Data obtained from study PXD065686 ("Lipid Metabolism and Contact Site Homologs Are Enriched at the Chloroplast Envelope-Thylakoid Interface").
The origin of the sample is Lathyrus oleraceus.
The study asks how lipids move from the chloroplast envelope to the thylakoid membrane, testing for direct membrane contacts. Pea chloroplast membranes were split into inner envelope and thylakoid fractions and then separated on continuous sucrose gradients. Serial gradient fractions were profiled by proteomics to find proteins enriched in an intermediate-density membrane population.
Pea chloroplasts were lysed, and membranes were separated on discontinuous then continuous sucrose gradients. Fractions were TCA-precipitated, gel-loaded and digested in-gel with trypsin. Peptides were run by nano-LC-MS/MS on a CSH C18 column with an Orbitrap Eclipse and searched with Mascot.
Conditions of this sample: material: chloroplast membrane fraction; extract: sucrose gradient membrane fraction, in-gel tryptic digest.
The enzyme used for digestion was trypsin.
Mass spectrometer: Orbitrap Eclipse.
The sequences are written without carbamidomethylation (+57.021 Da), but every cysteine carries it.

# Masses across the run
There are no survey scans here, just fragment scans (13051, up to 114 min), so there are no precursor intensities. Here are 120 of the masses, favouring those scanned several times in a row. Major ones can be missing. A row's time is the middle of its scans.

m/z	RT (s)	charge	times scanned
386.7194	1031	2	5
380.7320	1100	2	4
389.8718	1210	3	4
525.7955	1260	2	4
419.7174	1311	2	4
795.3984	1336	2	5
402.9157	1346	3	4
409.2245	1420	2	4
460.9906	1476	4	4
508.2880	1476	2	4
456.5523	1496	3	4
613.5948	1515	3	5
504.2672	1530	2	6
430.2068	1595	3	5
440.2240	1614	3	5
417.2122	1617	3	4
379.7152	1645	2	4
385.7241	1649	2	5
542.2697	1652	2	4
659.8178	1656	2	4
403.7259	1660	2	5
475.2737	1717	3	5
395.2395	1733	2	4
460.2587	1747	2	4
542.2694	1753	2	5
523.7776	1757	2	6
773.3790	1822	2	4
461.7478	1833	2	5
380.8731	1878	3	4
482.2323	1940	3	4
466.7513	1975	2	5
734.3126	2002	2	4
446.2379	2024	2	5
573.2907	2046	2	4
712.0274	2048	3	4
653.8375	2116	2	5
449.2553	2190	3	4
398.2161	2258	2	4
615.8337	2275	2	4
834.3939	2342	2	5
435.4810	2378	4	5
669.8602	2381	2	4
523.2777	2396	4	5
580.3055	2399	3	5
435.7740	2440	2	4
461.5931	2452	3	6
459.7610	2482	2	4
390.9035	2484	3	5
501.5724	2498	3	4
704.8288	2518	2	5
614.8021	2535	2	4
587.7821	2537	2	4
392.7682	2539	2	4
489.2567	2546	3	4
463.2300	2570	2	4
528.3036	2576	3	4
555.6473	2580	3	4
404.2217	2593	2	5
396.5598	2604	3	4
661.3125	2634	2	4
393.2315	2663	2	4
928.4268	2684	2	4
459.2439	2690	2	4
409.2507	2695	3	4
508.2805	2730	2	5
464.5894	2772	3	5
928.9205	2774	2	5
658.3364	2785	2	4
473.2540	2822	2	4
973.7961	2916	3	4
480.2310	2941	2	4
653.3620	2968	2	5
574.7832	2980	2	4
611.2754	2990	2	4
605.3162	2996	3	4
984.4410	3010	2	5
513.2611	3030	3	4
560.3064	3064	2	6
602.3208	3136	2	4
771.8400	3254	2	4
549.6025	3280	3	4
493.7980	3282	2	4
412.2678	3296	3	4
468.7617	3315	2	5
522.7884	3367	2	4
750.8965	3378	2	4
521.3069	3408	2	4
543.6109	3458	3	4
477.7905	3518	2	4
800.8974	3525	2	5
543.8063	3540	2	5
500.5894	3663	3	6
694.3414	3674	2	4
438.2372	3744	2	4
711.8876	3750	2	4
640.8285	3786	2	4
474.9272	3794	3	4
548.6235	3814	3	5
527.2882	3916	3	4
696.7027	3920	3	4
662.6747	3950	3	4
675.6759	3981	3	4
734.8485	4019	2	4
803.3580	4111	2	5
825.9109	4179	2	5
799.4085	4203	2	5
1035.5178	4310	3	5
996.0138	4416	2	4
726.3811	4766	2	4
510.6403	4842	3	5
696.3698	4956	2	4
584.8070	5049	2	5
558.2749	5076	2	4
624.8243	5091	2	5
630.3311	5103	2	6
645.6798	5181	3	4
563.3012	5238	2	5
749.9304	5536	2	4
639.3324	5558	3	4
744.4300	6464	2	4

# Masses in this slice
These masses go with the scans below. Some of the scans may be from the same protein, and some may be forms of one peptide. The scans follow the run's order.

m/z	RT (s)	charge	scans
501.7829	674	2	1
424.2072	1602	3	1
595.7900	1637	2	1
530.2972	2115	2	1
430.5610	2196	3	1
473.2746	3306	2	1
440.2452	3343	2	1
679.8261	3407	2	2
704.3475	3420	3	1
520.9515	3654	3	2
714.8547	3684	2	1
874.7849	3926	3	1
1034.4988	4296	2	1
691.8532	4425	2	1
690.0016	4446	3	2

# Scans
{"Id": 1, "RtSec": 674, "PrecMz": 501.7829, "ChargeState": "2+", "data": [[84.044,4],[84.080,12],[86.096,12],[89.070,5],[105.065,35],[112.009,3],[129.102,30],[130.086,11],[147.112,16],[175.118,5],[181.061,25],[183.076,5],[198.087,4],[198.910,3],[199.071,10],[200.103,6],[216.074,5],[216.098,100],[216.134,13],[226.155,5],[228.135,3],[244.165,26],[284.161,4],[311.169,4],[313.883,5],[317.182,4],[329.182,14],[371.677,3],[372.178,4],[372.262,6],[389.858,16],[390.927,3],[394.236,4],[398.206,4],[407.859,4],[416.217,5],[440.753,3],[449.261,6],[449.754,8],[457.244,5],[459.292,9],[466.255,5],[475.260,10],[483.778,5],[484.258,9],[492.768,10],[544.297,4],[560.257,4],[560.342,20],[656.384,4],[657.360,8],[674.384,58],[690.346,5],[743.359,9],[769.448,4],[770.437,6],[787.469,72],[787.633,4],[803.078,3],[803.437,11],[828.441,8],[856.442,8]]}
First choice: SAGAKESPKK (70%); or SGAAKESPKK (5%)
Two adjacent residues could be the other way round.
Fragment ions (first sequence): 84.044 is imm(E-H2O) | 84.080 is imm(K-NH3) | 129.102 is y(1)-H2O | 130.086 is y(1)-NH3 | 147.112 is y(1) | 198.087 is b(3)-H2O | 200.103 is internal-AGA | 216.098 is b(3) | 311.169 is internal-AKE-H2O | 329.182 is internal-AKE | 372.262 is y(3) | 394.236 is y(7)(2+) | 398.206 is b(5)-NH3 | 416.217 is internal-AKES | 449.261 is y(9)-H2O(2+) | 449.754 is y(9)-NH3(2+) | 459.292 is y(4) | 769.448 is y(7)-H2O | 770.437 is y(7)-NH3 | 787.469 is y(7) | 856.442 is b(9)

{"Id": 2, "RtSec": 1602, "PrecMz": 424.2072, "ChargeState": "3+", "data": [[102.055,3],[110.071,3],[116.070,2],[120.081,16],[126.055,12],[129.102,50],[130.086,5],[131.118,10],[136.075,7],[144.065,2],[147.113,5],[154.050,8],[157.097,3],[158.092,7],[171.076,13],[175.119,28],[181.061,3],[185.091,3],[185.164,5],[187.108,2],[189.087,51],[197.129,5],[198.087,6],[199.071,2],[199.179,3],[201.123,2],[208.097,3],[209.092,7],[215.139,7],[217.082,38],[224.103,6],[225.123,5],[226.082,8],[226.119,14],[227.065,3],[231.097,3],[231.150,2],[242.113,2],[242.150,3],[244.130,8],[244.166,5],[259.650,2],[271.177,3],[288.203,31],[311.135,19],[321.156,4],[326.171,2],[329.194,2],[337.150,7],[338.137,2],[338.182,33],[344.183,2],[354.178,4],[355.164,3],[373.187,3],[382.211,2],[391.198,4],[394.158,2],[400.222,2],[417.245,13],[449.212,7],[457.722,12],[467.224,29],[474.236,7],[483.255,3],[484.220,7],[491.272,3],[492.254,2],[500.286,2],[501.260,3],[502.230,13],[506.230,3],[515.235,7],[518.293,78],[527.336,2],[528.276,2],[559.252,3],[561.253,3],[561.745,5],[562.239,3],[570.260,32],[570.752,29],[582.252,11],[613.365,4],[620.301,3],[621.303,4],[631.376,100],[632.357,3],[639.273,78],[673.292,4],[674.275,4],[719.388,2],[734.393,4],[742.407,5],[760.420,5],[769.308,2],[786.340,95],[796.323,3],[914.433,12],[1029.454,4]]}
First choice: LQDKFGDEYR (99%)
Fragment ions: 102.055 is imm(E) | 120.081 is imm(F) | 136.075 is imm(Y) | 158.092 is y(1)-NH3 | 175.119 is y(1) | 225.123 is b(2)-NH3 | 242.150 is b(2) | 311.135 is y(5)-H2O(2+) | 321.156 is y(2)-NH3 | 338.182 is y(2) | 391.198 is internal-DKF | 449.212 is y(3)-H2O | 457.722 is y(7)(2+) | 467.224 is y(3) | 506.230 is y(8)-H2O(2+) | 515.235 is y(8)(2+) | 570.260 is y(9)-H2O(2+) | 570.752 is y(9)-NH3(2+) | 582.252 is y(4) | 639.273 is y(5) | 769.308 is y(6)-NH3 | 786.340 is y(6) | 914.433 is y(7) | 1029.454 is y(8)
Likely also present: SEITELR, charge 2, m/z 424.23; its peaks: 217.082 is b(2) | 288.203 is y(2) | 417.245 is y(3) | 518.293 is y(4) | 631.376 is y(5) | 760.420 is y(6)

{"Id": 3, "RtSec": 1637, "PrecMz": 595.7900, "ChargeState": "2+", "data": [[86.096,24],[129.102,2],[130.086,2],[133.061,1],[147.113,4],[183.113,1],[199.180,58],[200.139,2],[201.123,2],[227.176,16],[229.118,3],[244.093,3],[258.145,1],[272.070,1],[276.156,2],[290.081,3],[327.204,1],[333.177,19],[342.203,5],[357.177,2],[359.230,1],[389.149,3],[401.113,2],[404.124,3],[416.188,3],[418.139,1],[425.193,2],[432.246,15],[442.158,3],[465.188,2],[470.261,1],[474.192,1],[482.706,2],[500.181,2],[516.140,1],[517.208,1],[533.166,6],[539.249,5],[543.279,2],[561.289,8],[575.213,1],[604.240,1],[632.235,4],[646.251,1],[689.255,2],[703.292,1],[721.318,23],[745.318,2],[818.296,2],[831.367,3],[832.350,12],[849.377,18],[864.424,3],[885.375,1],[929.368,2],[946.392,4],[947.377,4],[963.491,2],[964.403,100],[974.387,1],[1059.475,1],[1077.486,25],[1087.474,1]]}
First choice: ILDQCEVGEK (99%)
Fragment ions: 86.096 is imm(L/I) | 129.102 is y(1)-H2O | 130.086 is y(1)-NH3 | 147.113 is y(1) | 199.180 is a(2) | 201.123 is internal-LD-CO | 227.176 is b(2) | 229.118 is internal-LD | 244.093 is internal-DQ | 258.145 is y(2)-H2O | 272.070 is internal-CE-H2O | 276.156 is y(2) | 290.081 is internal-CE | 333.177 is y(3) | 342.203 is b(3) | 357.177 is internal-LDQ | 389.149 is internal-CEV | 404.124 is internal-DQC | 416.188 is y(7)-H2O(2+) | 418.139 is internal-QCE | 425.193 is y(7)(2+) | 432.246 is y(4) | 470.261 is b(4) | 474.192 is y(8)-NH3(2+) | 482.706 is y(8)(2+) | 517.208 is internal-LDQC | 533.166 is internal-DQCE | 539.249 is y(9)(2+) | 543.279 is y(5)-H2O | 561.289 is y(5) | 721.318 is y(6) | 831.367 is y(7)-H2O | 832.350 is y(7)-NH3 | 849.377 is y(7) | 946.392 is y(8)-H2O | 947.377 is y(8)-NH3 | 964.403 is y(8) | 1059.475 is y(9)-H2O | 1077.486 is y(9)

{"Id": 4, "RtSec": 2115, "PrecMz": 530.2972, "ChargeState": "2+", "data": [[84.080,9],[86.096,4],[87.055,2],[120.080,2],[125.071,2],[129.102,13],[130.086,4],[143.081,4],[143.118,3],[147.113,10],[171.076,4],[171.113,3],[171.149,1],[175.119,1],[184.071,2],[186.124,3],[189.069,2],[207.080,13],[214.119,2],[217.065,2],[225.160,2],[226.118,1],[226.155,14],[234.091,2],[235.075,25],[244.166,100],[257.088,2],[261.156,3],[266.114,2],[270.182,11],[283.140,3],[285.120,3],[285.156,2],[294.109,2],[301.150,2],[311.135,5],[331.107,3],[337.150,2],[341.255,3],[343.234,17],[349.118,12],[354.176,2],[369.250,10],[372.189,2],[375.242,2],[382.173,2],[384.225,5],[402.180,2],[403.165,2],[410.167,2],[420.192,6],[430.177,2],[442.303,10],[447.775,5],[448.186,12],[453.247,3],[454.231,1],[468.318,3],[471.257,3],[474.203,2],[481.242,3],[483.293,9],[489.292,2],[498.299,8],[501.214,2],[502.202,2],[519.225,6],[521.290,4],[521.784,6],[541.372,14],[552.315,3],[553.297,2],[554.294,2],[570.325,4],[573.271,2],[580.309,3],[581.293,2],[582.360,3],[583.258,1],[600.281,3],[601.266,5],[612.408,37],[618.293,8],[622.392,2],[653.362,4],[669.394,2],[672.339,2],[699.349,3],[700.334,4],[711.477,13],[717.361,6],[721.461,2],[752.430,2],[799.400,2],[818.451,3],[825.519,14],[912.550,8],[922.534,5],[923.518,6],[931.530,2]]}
First choice: M(ox)SNVAVVVPK (99%)
Fragment ions: 84.080 is imm(K-NH3) | 87.055 is imm(N) | 129.102 is y(1)-H2O | 130.086 is y(1)-NH3 | 143.118 is internal-VA-CO | 147.113 is y(1) | 171.076 is b(2)-CH4SO | 171.113 is internal-VA | 186.124 is internal-NV-CO | 207.080 is a(2) | 214.119 is internal-NV | 217.065 is b(2)-H2O | 226.155 is y(2)-H2O | 235.075 is b(2) | 244.166 is y(2) | 270.182 is internal-VAV | 283.140 is internal-SNV-H2O | 285.120 is b(3)-CH4SO | 285.156 is internal-NVA | 301.150 is internal-SNV | 331.107 is b(3)-H2O | 343.234 is y(3) | 349.118 is b(3) | 369.250 is internal-VAVV | 372.189 is internal-SNVA | 384.225 is internal-NVAV | 420.192 is a(4) | 430.177 is b(4)-H2O | 442.303 is y(4) | 447.775 is y(9)-H2O(2+) | 448.186 is b(4) | 498.299 is p-CH4SO(2+) | 501.214 is b(5)-H2O | 502.202 is b(5)-NH3 | 519.225 is b(5) | 521.290 is p-H2O(2+) | 521.784 is p-NH3(2+) | 541.372 is y(5) | 554.294 is b(6)-CH4SO | 600.281 is b(6)-H2O | 601.266 is b(6)-NH3 | 612.408 is y(6) | 618.293 is b(6) | 653.362 is b(7)-CH4SO | 699.349 is b(7)-H2O | 700.334 is b(7)-NH3 | 711.477 is y(7) | 717.361 is b(7) | 752.430 is b(8)-CH4SO | 799.400 is b(8)-NH3 | 825.519 is y(8) | 912.550 is y(9)

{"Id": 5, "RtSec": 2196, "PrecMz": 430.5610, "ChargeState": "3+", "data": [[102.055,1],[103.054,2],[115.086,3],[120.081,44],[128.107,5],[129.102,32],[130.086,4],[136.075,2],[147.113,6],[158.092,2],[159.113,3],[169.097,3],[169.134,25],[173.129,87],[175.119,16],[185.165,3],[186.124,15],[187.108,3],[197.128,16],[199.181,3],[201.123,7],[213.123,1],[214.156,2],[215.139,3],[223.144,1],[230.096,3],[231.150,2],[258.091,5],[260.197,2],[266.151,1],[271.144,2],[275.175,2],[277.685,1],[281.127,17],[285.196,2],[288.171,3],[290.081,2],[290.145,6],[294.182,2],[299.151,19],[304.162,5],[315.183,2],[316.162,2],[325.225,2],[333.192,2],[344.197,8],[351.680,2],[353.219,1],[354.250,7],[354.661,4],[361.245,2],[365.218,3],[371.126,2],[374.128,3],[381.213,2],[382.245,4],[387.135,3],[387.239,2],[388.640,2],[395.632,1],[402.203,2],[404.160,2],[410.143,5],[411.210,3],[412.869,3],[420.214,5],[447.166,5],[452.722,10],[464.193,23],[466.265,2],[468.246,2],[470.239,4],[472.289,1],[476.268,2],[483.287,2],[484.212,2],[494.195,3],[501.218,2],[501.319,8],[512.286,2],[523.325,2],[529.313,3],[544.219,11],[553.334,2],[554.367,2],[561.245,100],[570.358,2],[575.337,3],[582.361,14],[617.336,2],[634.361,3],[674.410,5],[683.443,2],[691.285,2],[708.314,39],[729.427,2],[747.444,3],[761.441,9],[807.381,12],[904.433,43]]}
First choice: SIGKPVFPCER (99%)
Fragment ions: 102.055 is imm(E) | 120.081 is imm(F) | 158.092 is y(1)-NH3 | 169.134 is internal-PV-CO | 173.129 is a(2) | 175.119 is y(1) | 186.124 is internal-GK | 197.128 is internal-PV | 201.123 is b(2) | 230.096 is internal-PC-CO | 258.091 is internal-PC | 281.127 is y(4)(2+) | 290.081 is internal-CE | 304.162 is y(2) | 325.225 is internal-KPV | 344.197 is internal-PVF | 354.661 is y(5)(2+) | 365.218 is b(7)(2+) | 382.245 is internal-GKPV | 387.135 is internal-PCE | 447.166 is y(3)-NH3 | 452.722 is y(7)(2+) | 464.193 is y(3) | 466.265 is b(5)-NH3 | 472.289 is internal-KPVF | 544.219 is y(4)-NH3 | 554.367 is a(6) | 561.245 is y(4) | 582.361 is b(6) | 691.285 is y(5)-NH3 | 708.314 is y(5) | 729.427 is b(7) | 807.381 is y(6) | 904.433 is y(7)
Likely also present: VSVVDTIK, charge 2, m/z 430.76; its peaks: 147.113 is y(1) | 187.108 is b(2) | 260.197 is y(2) | 361.245 is y(3) | 575.337 is y(5) | 674.410 is y(6) | 761.441 is y(7)

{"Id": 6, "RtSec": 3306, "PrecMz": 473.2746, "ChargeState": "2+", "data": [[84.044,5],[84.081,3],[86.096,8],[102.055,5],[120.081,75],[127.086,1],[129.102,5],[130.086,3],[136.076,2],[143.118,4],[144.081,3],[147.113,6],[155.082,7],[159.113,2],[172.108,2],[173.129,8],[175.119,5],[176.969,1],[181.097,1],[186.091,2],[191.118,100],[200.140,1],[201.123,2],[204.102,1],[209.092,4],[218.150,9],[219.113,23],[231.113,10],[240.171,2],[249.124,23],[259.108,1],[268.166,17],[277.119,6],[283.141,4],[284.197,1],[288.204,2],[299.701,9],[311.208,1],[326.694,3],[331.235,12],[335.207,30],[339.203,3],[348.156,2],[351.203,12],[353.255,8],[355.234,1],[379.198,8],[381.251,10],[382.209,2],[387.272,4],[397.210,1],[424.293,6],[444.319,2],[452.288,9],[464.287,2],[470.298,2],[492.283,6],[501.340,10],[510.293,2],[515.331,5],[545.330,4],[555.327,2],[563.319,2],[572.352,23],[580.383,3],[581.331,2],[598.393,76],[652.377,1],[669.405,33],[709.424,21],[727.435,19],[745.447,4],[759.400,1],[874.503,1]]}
First choice: AFEPGLLAK (99%)
Fragment ions: 84.044 is imm(E-H2O) | 84.081 is imm(K-NH3) | 86.096 is imm(L/I) | 102.055 is imm(E) | 120.081 is imm(F) | 127.086 is internal-PG-CO | 129.102 is y(1)-H2O | 130.086 is y(1)-NH3 | 147.113 is y(1) | 155.082 is internal-PG | 191.118 is a(2) | 200.140 is y(2)-H2O | 201.123 is y(2)-NH3 | 218.150 is y(2) | 219.113 is b(2) | 268.166 is internal-PGL | 284.197 is internal-GLL | 299.701 is y(6)(2+) | 331.235 is y(3) | 348.156 is b(3) | 355.234 is internal-GLLA | 381.251 is internal-PGLL | 397.210 is internal-EPGL | 444.319 is y(4) | 452.288 is internal-PGLLA | 501.340 is y(5) | 598.393 is y(6) | 709.424 is y(7)-H2O | 727.435 is y(7) | 874.503 is y(8)
Likely also present: EFPGQVLR, charge 2, m/z 473.26; its peaks: 175.119 is y(1) | 277.119 is b(2) | 288.204 is y(2) | 387.272 is y(3) | 515.331 is y(4) | 572.352 is y(5) | 669.405 is y(6)

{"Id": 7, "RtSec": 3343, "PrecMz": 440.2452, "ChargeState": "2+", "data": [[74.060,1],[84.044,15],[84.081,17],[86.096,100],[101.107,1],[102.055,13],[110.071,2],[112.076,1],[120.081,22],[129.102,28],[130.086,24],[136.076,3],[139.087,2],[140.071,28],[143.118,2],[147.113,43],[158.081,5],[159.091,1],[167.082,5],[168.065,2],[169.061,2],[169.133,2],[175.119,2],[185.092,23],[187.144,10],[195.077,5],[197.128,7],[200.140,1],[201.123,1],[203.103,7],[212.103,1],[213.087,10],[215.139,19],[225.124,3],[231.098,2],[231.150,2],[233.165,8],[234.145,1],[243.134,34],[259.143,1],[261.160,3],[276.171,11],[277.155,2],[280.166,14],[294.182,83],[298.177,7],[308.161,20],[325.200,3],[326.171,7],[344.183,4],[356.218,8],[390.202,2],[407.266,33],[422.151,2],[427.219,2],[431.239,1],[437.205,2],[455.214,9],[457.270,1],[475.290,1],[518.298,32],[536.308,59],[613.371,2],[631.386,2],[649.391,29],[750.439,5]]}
First choice: ETIEIFK (99%)
Fragment ions: 74.060 is imm(T) | 84.044 is imm(E-H2O) | 84.081 is imm(K-NH3) | 86.096 is imm(L/I) | 101.107 is imm(K) | 102.055 is a(1) | 120.081 is imm(F) | 129.102 is y(1)-H2O | 130.086 is y(1)-NH3 | 147.113 is y(1) | 187.144 is internal-TI-CO | 197.128 is internal-TI-H2O | 203.103 is a(2) | 213.087 is b(2)-H2O | 215.139 is internal-TI | 225.124 is internal-IE-H2O | 231.098 is b(2) | 233.165 is internal-IF-CO | 243.134 is internal-IE | 261.160 is internal-IF | 276.171 is y(2)-H2O | 277.155 is y(2)-NH3 | 294.182 is y(2) | 325.200 is y(5)(2+) | 326.171 is b(3)-H2O | 344.183 is b(3) | 356.218 is internal-IEI | 390.202 is internal-EIF | 407.266 is y(3) | 431.239 is p-H2O(2+) | 455.214 is b(4)-H2O | 518.298 is y(4)-H2O | 536.308 is y(4) | 631.386 is y(5)-H2O | 649.391 is y(5) | 750.439 is y(6)

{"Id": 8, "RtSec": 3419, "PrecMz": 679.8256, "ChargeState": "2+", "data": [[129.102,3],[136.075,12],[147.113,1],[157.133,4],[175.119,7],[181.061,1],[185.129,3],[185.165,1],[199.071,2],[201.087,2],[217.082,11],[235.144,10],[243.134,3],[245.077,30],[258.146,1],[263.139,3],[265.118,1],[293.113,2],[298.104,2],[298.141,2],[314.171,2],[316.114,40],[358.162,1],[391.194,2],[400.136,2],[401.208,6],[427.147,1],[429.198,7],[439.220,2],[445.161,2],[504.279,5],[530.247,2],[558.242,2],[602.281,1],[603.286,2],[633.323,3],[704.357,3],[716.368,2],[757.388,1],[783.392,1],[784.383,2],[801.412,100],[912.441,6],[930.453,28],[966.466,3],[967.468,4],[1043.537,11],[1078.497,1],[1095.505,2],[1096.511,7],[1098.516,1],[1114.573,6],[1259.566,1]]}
First choice: DEALEPAELTDR (99%)
Fragment ions: 157.133 is internal-AL-CO | 175.119 is y(1) | 185.129 is internal-AL | 201.087 is internal-EA | 217.082 is a(2) | 243.134 is internal-LE | 245.077 is b(2) | 298.104 is b(3)-H2O | 298.141 is internal-EPA | 314.171 is internal-EAL | 316.114 is b(3) | 391.194 is y(3) | 401.208 is y(7)(2+) | 429.198 is b(4) | 504.279 is y(4) | 530.247 is a(5) | 558.242 is b(5) | 633.323 is y(5) | 704.357 is y(6) | 784.383 is y(7)-NH3 | 801.412 is y(7) | 912.441 is y(8)-H2O | 930.453 is y(8) | 1043.537 is y(9) | 1114.573 is y(10)

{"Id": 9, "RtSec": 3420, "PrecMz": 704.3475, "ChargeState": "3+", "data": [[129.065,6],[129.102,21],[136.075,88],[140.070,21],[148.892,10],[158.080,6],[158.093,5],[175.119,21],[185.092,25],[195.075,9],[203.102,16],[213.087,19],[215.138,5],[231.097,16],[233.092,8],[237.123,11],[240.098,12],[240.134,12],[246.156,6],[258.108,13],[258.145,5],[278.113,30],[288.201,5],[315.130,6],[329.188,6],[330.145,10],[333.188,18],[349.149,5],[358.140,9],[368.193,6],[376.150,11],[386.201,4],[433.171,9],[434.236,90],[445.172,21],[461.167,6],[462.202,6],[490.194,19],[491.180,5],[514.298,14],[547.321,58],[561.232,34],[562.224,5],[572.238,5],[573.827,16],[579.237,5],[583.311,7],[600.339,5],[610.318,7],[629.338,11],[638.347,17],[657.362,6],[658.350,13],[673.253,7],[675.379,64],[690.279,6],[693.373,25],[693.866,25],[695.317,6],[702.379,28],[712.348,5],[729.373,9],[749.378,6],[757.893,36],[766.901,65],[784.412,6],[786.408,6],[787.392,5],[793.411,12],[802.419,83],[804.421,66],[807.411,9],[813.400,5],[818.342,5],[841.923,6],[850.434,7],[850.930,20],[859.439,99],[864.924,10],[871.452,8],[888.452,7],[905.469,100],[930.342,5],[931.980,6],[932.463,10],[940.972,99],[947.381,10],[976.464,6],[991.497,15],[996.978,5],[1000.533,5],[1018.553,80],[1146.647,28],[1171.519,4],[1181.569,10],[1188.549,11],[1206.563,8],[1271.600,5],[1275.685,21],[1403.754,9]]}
First choice: ETYNAEQEKLTEQITSAR (99%)
Fragment ions: 136.075 is imm(Y) | 158.093 is y(1)-NH3 | 175.119 is y(1) | 203.102 is a(2) | 213.087 is b(2)-H2O | 215.138 is internal-LT | 231.097 is b(2) | 240.098 is internal-EQ-H2O | 240.134 is internal-EK-H2O | 246.156 is y(2) | 258.108 is internal-EQ | 258.145 is internal-EK | 278.113 is internal-YN | 315.130 is internal-NAE | 329.188 is y(6)-H2O(2+) | 333.188 is y(3) | 349.149 is internal-YNA | 368.193 is internal-QEK-H2O | 376.150 is b(3)-H2O | 386.201 is internal-QEK | 434.236 is y(4) | 490.194 is b(4)-H2O | 491.180 is b(4)-NH3 | 547.321 is y(5) | 561.232 is b(5)-H2O | 573.827 is y(10)(2+) | 579.237 is b(5) | 629.338 is y(11)-H2O(2+) | 638.347 is y(11)(2+) | 657.362 is y(6)-H2O | 658.350 is y(6)-NH3 | 675.379 is y(6) | 690.279 is b(6)-H2O | 693.373 is y(12)-H2O(2+) | 693.866 is y(12)-NH3(2+) | 702.379 is y(12)(2+) | 757.893 is y(13)-H2O(2+) | 766.901 is y(13)(2+) | 786.408 is y(7)-H2O | 787.392 is y(7)-NH3 | 793.411 is y(14)-H2O(2+) | 802.419 is y(14)(2+) | 804.421 is y(7) | 850.434 is y(15)-H2O(2+) | 850.930 is y(15)-NH3(2+) | 859.439 is y(15)(2+) | 905.469 is y(8) | 932.463 is y(16)-NH3(2+) | 940.972 is y(16)(2+) | 947.381 is b(8)-H2O | 991.497 is y(17)(2+) | 1000.533 is y(9)-H2O | 1018.553 is y(9) | 1146.647 is y(10) | 1188.549 is b(10)-H2O | 1206.563 is b(10) | 1275.685 is y(11) | 1403.754 is y(12)

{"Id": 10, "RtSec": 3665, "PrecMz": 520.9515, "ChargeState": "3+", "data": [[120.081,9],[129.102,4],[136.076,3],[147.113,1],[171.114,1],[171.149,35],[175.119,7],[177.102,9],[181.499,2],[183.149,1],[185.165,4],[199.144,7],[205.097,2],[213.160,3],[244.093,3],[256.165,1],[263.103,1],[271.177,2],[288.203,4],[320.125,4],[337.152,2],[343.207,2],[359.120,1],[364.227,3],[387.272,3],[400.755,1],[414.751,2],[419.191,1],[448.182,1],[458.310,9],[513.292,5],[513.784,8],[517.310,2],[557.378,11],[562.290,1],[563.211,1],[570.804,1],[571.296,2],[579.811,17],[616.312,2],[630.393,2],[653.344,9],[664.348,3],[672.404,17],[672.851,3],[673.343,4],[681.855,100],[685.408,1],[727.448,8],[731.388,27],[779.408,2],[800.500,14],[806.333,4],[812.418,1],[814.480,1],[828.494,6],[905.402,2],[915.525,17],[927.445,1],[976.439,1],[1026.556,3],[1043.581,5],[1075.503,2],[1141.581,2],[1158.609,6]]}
First choice: VVGFDQDKDVAVLR (99%)
Fragment ions: 120.081 is imm(F) | 171.114 is internal-VA | 171.149 is a(2) | 175.119 is y(1) | 177.102 is internal-GF-CO | 185.165 is internal-VL-CO | 199.144 is b(2) | 205.097 is internal-GF | 213.160 is internal-VL | 244.093 is internal-DQ | 256.165 is b(3) | 263.103 is internal-FD | 271.177 is y(2)-NH3 | 288.203 is y(2) | 320.125 is internal-GFD | 359.120 is internal-DQD | 387.272 is y(3) | 400.755 is y(7)(2+) | 419.191 is internal-VGFD | 448.182 is internal-GFDQ | 458.310 is y(4) | 513.292 is y(9)-H2O(2+) | 513.784 is y(9)-NH3(2+) | 557.378 is y(5) | 570.804 is y(10)-H2O(2+) | 571.296 is y(10)-NH3(2+) | 579.811 is y(10)(2+) | 653.344 is y(11)(2+) | 672.404 is y(6) | 672.851 is y(12)-H2O(2+) | 673.343 is y(12)-NH3(2+) | 681.855 is y(12)(2+) | 731.388 is y(13)(2+) | 800.500 is y(7) | 915.525 is y(8) | 1026.556 is y(9)-NH3 | 1043.581 is y(9) | 1141.581 is y(10)-NH3 | 1158.609 is y(10)

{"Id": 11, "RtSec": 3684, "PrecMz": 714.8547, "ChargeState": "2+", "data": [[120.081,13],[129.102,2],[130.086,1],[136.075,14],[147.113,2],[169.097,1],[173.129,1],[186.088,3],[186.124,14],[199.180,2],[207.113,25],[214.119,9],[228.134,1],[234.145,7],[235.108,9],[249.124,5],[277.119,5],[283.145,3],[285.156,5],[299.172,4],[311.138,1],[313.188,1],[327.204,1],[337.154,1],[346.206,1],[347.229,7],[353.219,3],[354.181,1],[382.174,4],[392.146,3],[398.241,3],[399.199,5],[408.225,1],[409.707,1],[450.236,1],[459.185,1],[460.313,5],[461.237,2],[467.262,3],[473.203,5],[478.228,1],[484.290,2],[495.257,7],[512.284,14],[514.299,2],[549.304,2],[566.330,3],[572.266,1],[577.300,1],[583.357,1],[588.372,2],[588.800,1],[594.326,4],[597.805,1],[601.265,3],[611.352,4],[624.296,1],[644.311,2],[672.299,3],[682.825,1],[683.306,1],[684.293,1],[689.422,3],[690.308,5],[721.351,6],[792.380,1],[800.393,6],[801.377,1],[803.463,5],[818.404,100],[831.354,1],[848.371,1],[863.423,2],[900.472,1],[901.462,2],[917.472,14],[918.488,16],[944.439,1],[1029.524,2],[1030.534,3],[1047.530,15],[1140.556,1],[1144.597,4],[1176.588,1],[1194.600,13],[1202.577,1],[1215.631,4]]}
First choice: AYFEDNTQILSK (99%)
Fragment ions: 120.081 is imm(F) | 129.102 is y(1)-H2O | 130.086 is y(1)-NH3 | 136.075 is imm(Y) | 147.113 is y(1) | 207.113 is a(2) | 234.145 is y(2) | 235.108 is b(2) | 347.229 is y(3) | 354.181 is a(3) | 382.174 is b(3) | 392.146 is internal-FED | 459.185 is internal-DNTQ | 460.313 is y(4) | 588.372 is y(5) | 588.800 is y(10)-H2O(2+) | 597.805 is y(10)(2+) | 689.422 is y(6) | 803.463 is y(7) | 900.472 is y(8)-H2O | 901.462 is y(8)-NH3 | 918.488 is y(8) | 1029.524 is y(9)-H2O | 1030.534 is y(9)-H2O isotope | 1047.530 is y(9) | 1176.588 is y(10)-H2O | 1194.600 is y(10)
Likely also present: NVANLVPPYDQAK, charge 2, m/z 714.88; its peaks: 214.119 is b(2) | 285.156 is b(3) | 346.206 is y(3) | 399.199 is b(4) | 461.237 is y(4) | 512.284 is b(5) | 611.352 is b(6) | 624.296 is y(5) | 721.351 is y(6) | 818.404 is y(7) | 917.472 is y(8) | 1144.597 is y(10) | 1215.631 is y(11)

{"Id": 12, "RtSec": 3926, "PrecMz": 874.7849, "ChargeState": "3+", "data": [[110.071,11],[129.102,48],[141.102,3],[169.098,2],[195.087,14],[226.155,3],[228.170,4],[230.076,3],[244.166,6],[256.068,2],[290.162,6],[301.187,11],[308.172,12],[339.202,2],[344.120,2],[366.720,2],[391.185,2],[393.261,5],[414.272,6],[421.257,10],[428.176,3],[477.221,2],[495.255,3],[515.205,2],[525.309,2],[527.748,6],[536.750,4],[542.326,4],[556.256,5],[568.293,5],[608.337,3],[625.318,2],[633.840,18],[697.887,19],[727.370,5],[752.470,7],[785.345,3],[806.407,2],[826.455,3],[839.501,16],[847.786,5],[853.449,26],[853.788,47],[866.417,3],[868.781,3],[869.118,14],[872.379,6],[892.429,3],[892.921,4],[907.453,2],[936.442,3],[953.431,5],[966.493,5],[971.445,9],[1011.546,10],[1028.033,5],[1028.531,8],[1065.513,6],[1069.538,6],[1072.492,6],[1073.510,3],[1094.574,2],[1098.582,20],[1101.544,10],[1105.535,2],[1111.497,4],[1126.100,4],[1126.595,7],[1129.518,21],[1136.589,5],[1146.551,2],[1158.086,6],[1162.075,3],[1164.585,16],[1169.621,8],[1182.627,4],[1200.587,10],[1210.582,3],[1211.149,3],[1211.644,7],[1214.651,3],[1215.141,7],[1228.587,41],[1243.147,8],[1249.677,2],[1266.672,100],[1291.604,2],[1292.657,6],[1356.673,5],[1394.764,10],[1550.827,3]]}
First choice: HGLIM(ox)GCSVTGVKPASGDSPLQLGPK (99%)
Fragment ions: 110.071 is imm(H) | 129.102 is y(1)-H2O | 141.102 is internal-PA-CO | 169.098 is internal-PA | 195.087 is b(2) | 226.155 is y(2)-H2O | 228.170 is internal-VK | 244.166 is y(2) | 290.162 is b(3)-H2O | 301.187 is y(3) | 308.172 is b(3) | 339.202 is internal-PLQ | 393.261 is a(4) | 414.272 is y(4) | 421.257 is b(4) | 428.176 is internal-PASGD | 477.221 is b(9)-H2O(2+) | 525.309 is y(5)-NH3 | 527.748 is b(10)-H2O(2+) | 536.750 is b(10)(2+) | 542.326 is y(5) | 556.256 is b(11)-H2O(2+) | 568.293 is b(5) | 625.318 is b(6) | 633.840 is y(13)(2+) | 697.887 is y(14)(2+) | 727.370 is b(14)(2+) | 752.470 is y(7) | 785.345 is b(7) | 806.407 is b(16)(2+) | 826.455 is y(17)(2+) | 839.501 is y(8) | 853.449 is p-CH4SO(3+) | 853.788 is p-CH4SO(3+) isotope | 868.781 is p-H2O(3+) | 869.118 is p-NH3(3+) | 872.379 is b(8) | 892.429 is b(18)(2+) | 907.453 is b(9)-CH4SO | 953.431 is b(9)-H2O | 971.445 is b(9) | 1011.546 is y(10) | 1028.033 is y(21)(2+) | 1028.531 is y(21)(2+) isotope | 1065.513 is b(11)-CH4SO | 1072.492 is b(10) | 1098.582 is y(11) | 1101.544 is y(22)(2+) | 1111.497 is b(11)-H2O | 1126.100 is y(23)-CH4SO(2+) | 1126.595 is y(23)-CH4SO(2+) isotope | 1129.518 is b(11) | 1158.086 is y(23)(2+) | 1164.585 is b(12)-CH4SO | 1169.621 is y(12) | 1200.587 is a(12) | 1210.582 is b(12)-H2O | 1211.149 is y(25)-CH4SO(2+) | 1211.644 is y(25)-CH4SO(2+) isotope | 1228.587 is b(12) | 1243.147 is y(25)(2+) | 1266.672 is y(13) | 1356.673 is b(13) | 1394.764 is y(14)

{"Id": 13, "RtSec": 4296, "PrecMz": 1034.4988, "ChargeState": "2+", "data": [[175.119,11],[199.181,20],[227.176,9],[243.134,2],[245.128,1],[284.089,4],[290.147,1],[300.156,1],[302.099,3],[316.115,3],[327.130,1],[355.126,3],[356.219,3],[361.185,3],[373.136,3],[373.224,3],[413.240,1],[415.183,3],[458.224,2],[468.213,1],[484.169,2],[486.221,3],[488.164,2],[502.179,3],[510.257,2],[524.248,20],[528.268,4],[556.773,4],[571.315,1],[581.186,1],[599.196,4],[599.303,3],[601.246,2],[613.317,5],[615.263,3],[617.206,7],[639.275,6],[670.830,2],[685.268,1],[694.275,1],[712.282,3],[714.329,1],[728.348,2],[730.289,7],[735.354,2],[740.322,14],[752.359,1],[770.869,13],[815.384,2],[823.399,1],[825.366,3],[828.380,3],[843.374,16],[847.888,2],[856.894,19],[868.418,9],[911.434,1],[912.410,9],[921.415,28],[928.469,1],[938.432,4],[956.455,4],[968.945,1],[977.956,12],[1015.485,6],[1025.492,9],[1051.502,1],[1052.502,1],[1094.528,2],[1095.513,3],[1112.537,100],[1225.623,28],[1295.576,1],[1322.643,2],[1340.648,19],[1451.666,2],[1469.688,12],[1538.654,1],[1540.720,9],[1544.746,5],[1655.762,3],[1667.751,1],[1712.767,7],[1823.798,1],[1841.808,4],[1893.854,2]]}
First choice: IIEGDAEDLPFKTDYADR (99%)
Fragment ions: 175.119 is y(1) | 199.181 is a(2) | 227.176 is b(2) | 243.134 is internal-IE | 245.128 is internal-PF | 284.089 is internal-EGD-H2O | 290.147 is y(2) | 300.156 is internal-IEG | 302.099 is internal-EGD | 316.115 is internal-DAE | 356.219 is b(3) | 361.185 is y(3) | 373.136 is internal-EGDA | 373.224 is internal-PFK | 413.240 is b(4) | 415.183 is internal-IEGD | 510.257 is b(5)-H2O | 524.248 is y(4) | 528.268 is b(5) | 556.773 is y(9)(2+) | 599.303 is b(6) | 613.317 is y(10)(2+) | 639.275 is y(5) | 670.830 is y(11)(2+) | 728.348 is b(7) | 735.354 is y(12)(2+) | 740.322 is y(6) | 752.359 is internal-PFKTDY | 770.869 is y(13)(2+) | 815.384 is a(8) | 825.366 is b(8)-H2O | 828.380 is y(14)(2+) | 843.374 is b(8) | 847.888 is y(15)-H2O(2+) | 856.894 is y(15)(2+) | 868.418 is y(7) | 912.410 is y(16)-H2O(2+) | 921.415 is y(16)(2+) | 928.469 is a(9) | 956.455 is b(9) | 968.945 is y(17)-H2O(2+) | 977.956 is y(17)(2+) | 1015.485 is y(8) | 1025.492 is p-H2O(2+) | 1094.528 is y(9)-H2O | 1095.513 is y(9)-NH3 | 1112.537 is y(9) | 1225.623 is y(10) | 1322.643 is y(11)-H2O | 1340.648 is y(11) | 1469.688 is y(12) | 1540.720 is y(13) | 1544.746 is b(14) | 1655.762 is y(14) | 1712.767 is y(15) | 1823.798 is y(16)-H2O | 1841.808 is y(16)

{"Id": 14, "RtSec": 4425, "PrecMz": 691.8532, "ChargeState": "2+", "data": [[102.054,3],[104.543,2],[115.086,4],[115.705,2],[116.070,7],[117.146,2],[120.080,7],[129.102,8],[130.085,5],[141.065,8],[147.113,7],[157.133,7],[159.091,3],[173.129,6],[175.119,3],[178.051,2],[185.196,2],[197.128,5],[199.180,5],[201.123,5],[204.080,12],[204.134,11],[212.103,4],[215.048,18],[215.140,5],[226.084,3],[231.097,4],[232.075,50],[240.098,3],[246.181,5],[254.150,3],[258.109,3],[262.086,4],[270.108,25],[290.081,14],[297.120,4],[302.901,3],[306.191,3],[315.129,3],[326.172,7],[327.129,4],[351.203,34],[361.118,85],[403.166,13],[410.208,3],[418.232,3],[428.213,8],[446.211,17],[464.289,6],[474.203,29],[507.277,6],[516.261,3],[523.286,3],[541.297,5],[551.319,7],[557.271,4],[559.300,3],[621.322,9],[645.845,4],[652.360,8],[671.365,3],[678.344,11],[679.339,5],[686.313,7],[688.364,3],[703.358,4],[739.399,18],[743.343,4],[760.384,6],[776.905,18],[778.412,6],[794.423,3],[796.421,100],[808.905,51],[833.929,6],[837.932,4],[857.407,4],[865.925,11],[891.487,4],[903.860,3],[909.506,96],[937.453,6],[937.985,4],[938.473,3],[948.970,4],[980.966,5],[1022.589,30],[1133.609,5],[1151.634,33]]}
First choice: ACEIIGSTSIFGK (99%)
Fragment ions: 102.054 is imm(E) | 120.080 is imm(F) | 129.102 is y(1)-H2O | 130.085 is y(1)-NH3 | 147.113 is y(1) | 173.129 is internal-SI-CO | 201.123 is internal-SI | 204.080 is a(2) | 204.134 is y(2) | 232.075 is b(2) | 262.086 is internal-CE-CO | 290.081 is internal-CE | 351.203 is y(3) | 361.118 is b(3) | 403.166 is internal-CEI | 464.289 is y(4) | 474.203 is b(4) | 551.319 is y(5) | 739.399 is y(7) | 778.412 is y(8)-H2O | 796.421 is y(8) | 891.487 is y(9)-H2O | 909.506 is y(9) | 1022.589 is y(10) | 1151.634 is y(11)

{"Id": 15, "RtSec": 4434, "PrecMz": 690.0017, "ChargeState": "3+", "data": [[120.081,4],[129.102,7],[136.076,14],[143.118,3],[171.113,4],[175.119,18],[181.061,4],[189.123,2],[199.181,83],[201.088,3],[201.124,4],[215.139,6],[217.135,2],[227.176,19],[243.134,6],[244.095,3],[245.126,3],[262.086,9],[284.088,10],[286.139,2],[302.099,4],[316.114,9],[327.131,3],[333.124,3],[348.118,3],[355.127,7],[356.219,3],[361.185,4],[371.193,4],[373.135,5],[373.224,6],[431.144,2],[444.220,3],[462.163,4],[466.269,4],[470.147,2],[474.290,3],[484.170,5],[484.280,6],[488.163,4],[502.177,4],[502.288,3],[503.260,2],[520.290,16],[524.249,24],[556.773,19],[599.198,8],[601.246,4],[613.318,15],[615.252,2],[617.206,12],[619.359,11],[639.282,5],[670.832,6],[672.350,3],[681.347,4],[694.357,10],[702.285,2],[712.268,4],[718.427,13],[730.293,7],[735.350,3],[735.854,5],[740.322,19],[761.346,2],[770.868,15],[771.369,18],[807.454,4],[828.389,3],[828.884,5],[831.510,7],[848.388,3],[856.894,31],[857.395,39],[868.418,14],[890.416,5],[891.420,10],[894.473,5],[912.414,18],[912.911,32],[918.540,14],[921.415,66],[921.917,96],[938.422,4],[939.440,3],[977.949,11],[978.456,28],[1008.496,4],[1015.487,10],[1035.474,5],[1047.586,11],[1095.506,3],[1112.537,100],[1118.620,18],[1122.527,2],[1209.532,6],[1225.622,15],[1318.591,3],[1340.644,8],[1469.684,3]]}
The same neutral mass as scan 13, at another charge, but 2 min later. The peaks in common include scan 13's y(11)(2+), y(12), y(12)(2+), y(13)(2+), y(14)(2+), y(15)(2+), y(16)(2+) and y(17)(2+).
First choice: IIEGDAEDLPFKTDYADR (99%)
Fragment ions: 120.081 is imm(F) | 136.076 is imm(Y) | 175.119 is y(1) | 199.181 is a(2) | 201.088 is internal-AE | 215.139 is internal-IE-CO | 227.176 is b(2) | 243.134 is internal-IE | 244.095 is internal-GDA | 284.088 is internal-EGD-H2O | 302.099 is internal-EGD | 316.114 is internal-DAE | 356.219 is b(3) | 361.185 is y(3) | 373.135 is internal-EGDA | 373.224 is internal-PFK | 431.144 is internal-DAED | 524.249 is y(4) | 556.773 is y(9)(2+) | 613.318 is y(10)(2+) | 670.832 is y(11)(2+) | 735.350 is y(12)(2+) | 735.854 is y(12)(2+) isotope | 740.322 is y(6) | 770.868 is y(13)(2+) | 771.369 is y(13)(2+) isotope | 828.389 is y(14)(2+) | 828.884 is y(14)(2+) isotope | 848.388 is y(15)-NH3(2+) | 856.894 is y(15)(2+) | 857.395 is y(15)(2+) isotope | 868.418 is y(7) | 912.414 is y(16)-H2O(2+) | 912.911 is y(16)-H2O(2+) isotope | 921.415 is y(16)(2+) | 921.917 is y(16)(2+) isotope | 977.949 is y(17)(2+) | 1015.487 is y(8) | 1095.506 is y(9)-NH3 | 1112.537 is y(9) | 1225.622 is y(10) | 1340.644 is y(11) | 1469.684 is y(12)

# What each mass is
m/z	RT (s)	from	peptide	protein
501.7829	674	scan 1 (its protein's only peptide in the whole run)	SAGAKESPKK (uncertain)	PGG domain-containing protein (A0A9D4YAQ2), if the peptide is right (rests on one peptide)
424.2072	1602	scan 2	LQDKFGDEYR	Zinc metalloprotease egy2 (A0A9D4YCN1)
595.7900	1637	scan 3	ILDQCEVGEK	Protease Do-like 1 (A0A9D5GUQ2)
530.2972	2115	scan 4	M(ox)SNVAVVVPK	Uncharacterized protein (A0A9D5AUG2)
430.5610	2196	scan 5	SIGKPVFPCER	Sulfhydryl oxidase (A0A9D4XI92)
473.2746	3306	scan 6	AFEPGLLAK	ChlI
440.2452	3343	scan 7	ETIEIFK	Zinc metalloprotease egy2 (A0A9D4YCN1)
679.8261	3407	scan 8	DEALEPAELTDR	MPBQ/MBSQ family SAM-binding methyltransferase profile domain-containing protein (A0A9D4W4Q2)
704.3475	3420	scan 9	ETYNAEQEKLTEQITSAR	ChlI
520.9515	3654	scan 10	VVGFDQDKDVAVLR	Protease Do-like 1 (A0A9D5GUQ2)
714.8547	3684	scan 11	AYFEDNTQILSK	Protein SLOW GREEN 1, chloroplastic (A0A9D5A511)
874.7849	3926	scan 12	HGLIM(ox)GCSVTGVKPASGDSPLQLGPK	MPBQ/MBSQ family SAM-binding methyltransferase profile domain-containing protein (A0A9D4W4Q2)
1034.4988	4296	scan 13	IIEGDAEDLPFKTDYADR	MPBQ/MBSQ family SAM-binding methyltransferase profile domain-containing protein (A0A9D4W4Q2)
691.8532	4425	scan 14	ACEIIGSTSIFGK	Sulfhydryl oxidase (A0A9D4XI92)
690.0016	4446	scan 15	IIEGDAEDLPFKTDYADR	MPBQ/MBSQ family SAM-binding methyltransferase profile domain-containing protein (A0A9D4W4Q2)

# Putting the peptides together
- Scans 2 and 7: 2 peptides of Zinc metalloprotease egy2 (KIW84_021136, A0A9D4YCN1). These scans cover residues 144-150 and 192-201 of its 516 residues.
- Scans 3 and 10: 2 peptides of Protease Do-like 1 (KIW84_011471, A0A9D5GUQ2). These scans cover residues 192-205 and 402-411 of its 436 residues.
- Scans 5 and 14: 2 peptides of Sulfhydryl oxidase (KIW84_044609, A0A9D4XI92). These scans cover residues 100-110 and 124-136 of its 137 residues.
- Scans 6 and 9: 2 peptides of Mg-protoporphyrin IX chelatase (ChlI, G9FRT5). These scans cover residues 206-214 and 315-332 of its 422 residues.
- Scans 8, 12, 13 and 15: 3 peptides of MPBQ/MBSQ family SAM-binding methyltransferase profile domain-containing protein (KIW84_061622, A0A9D4W4Q2). These scans cover residues 109-120, 171-188 and 275-300 of its 347 residues.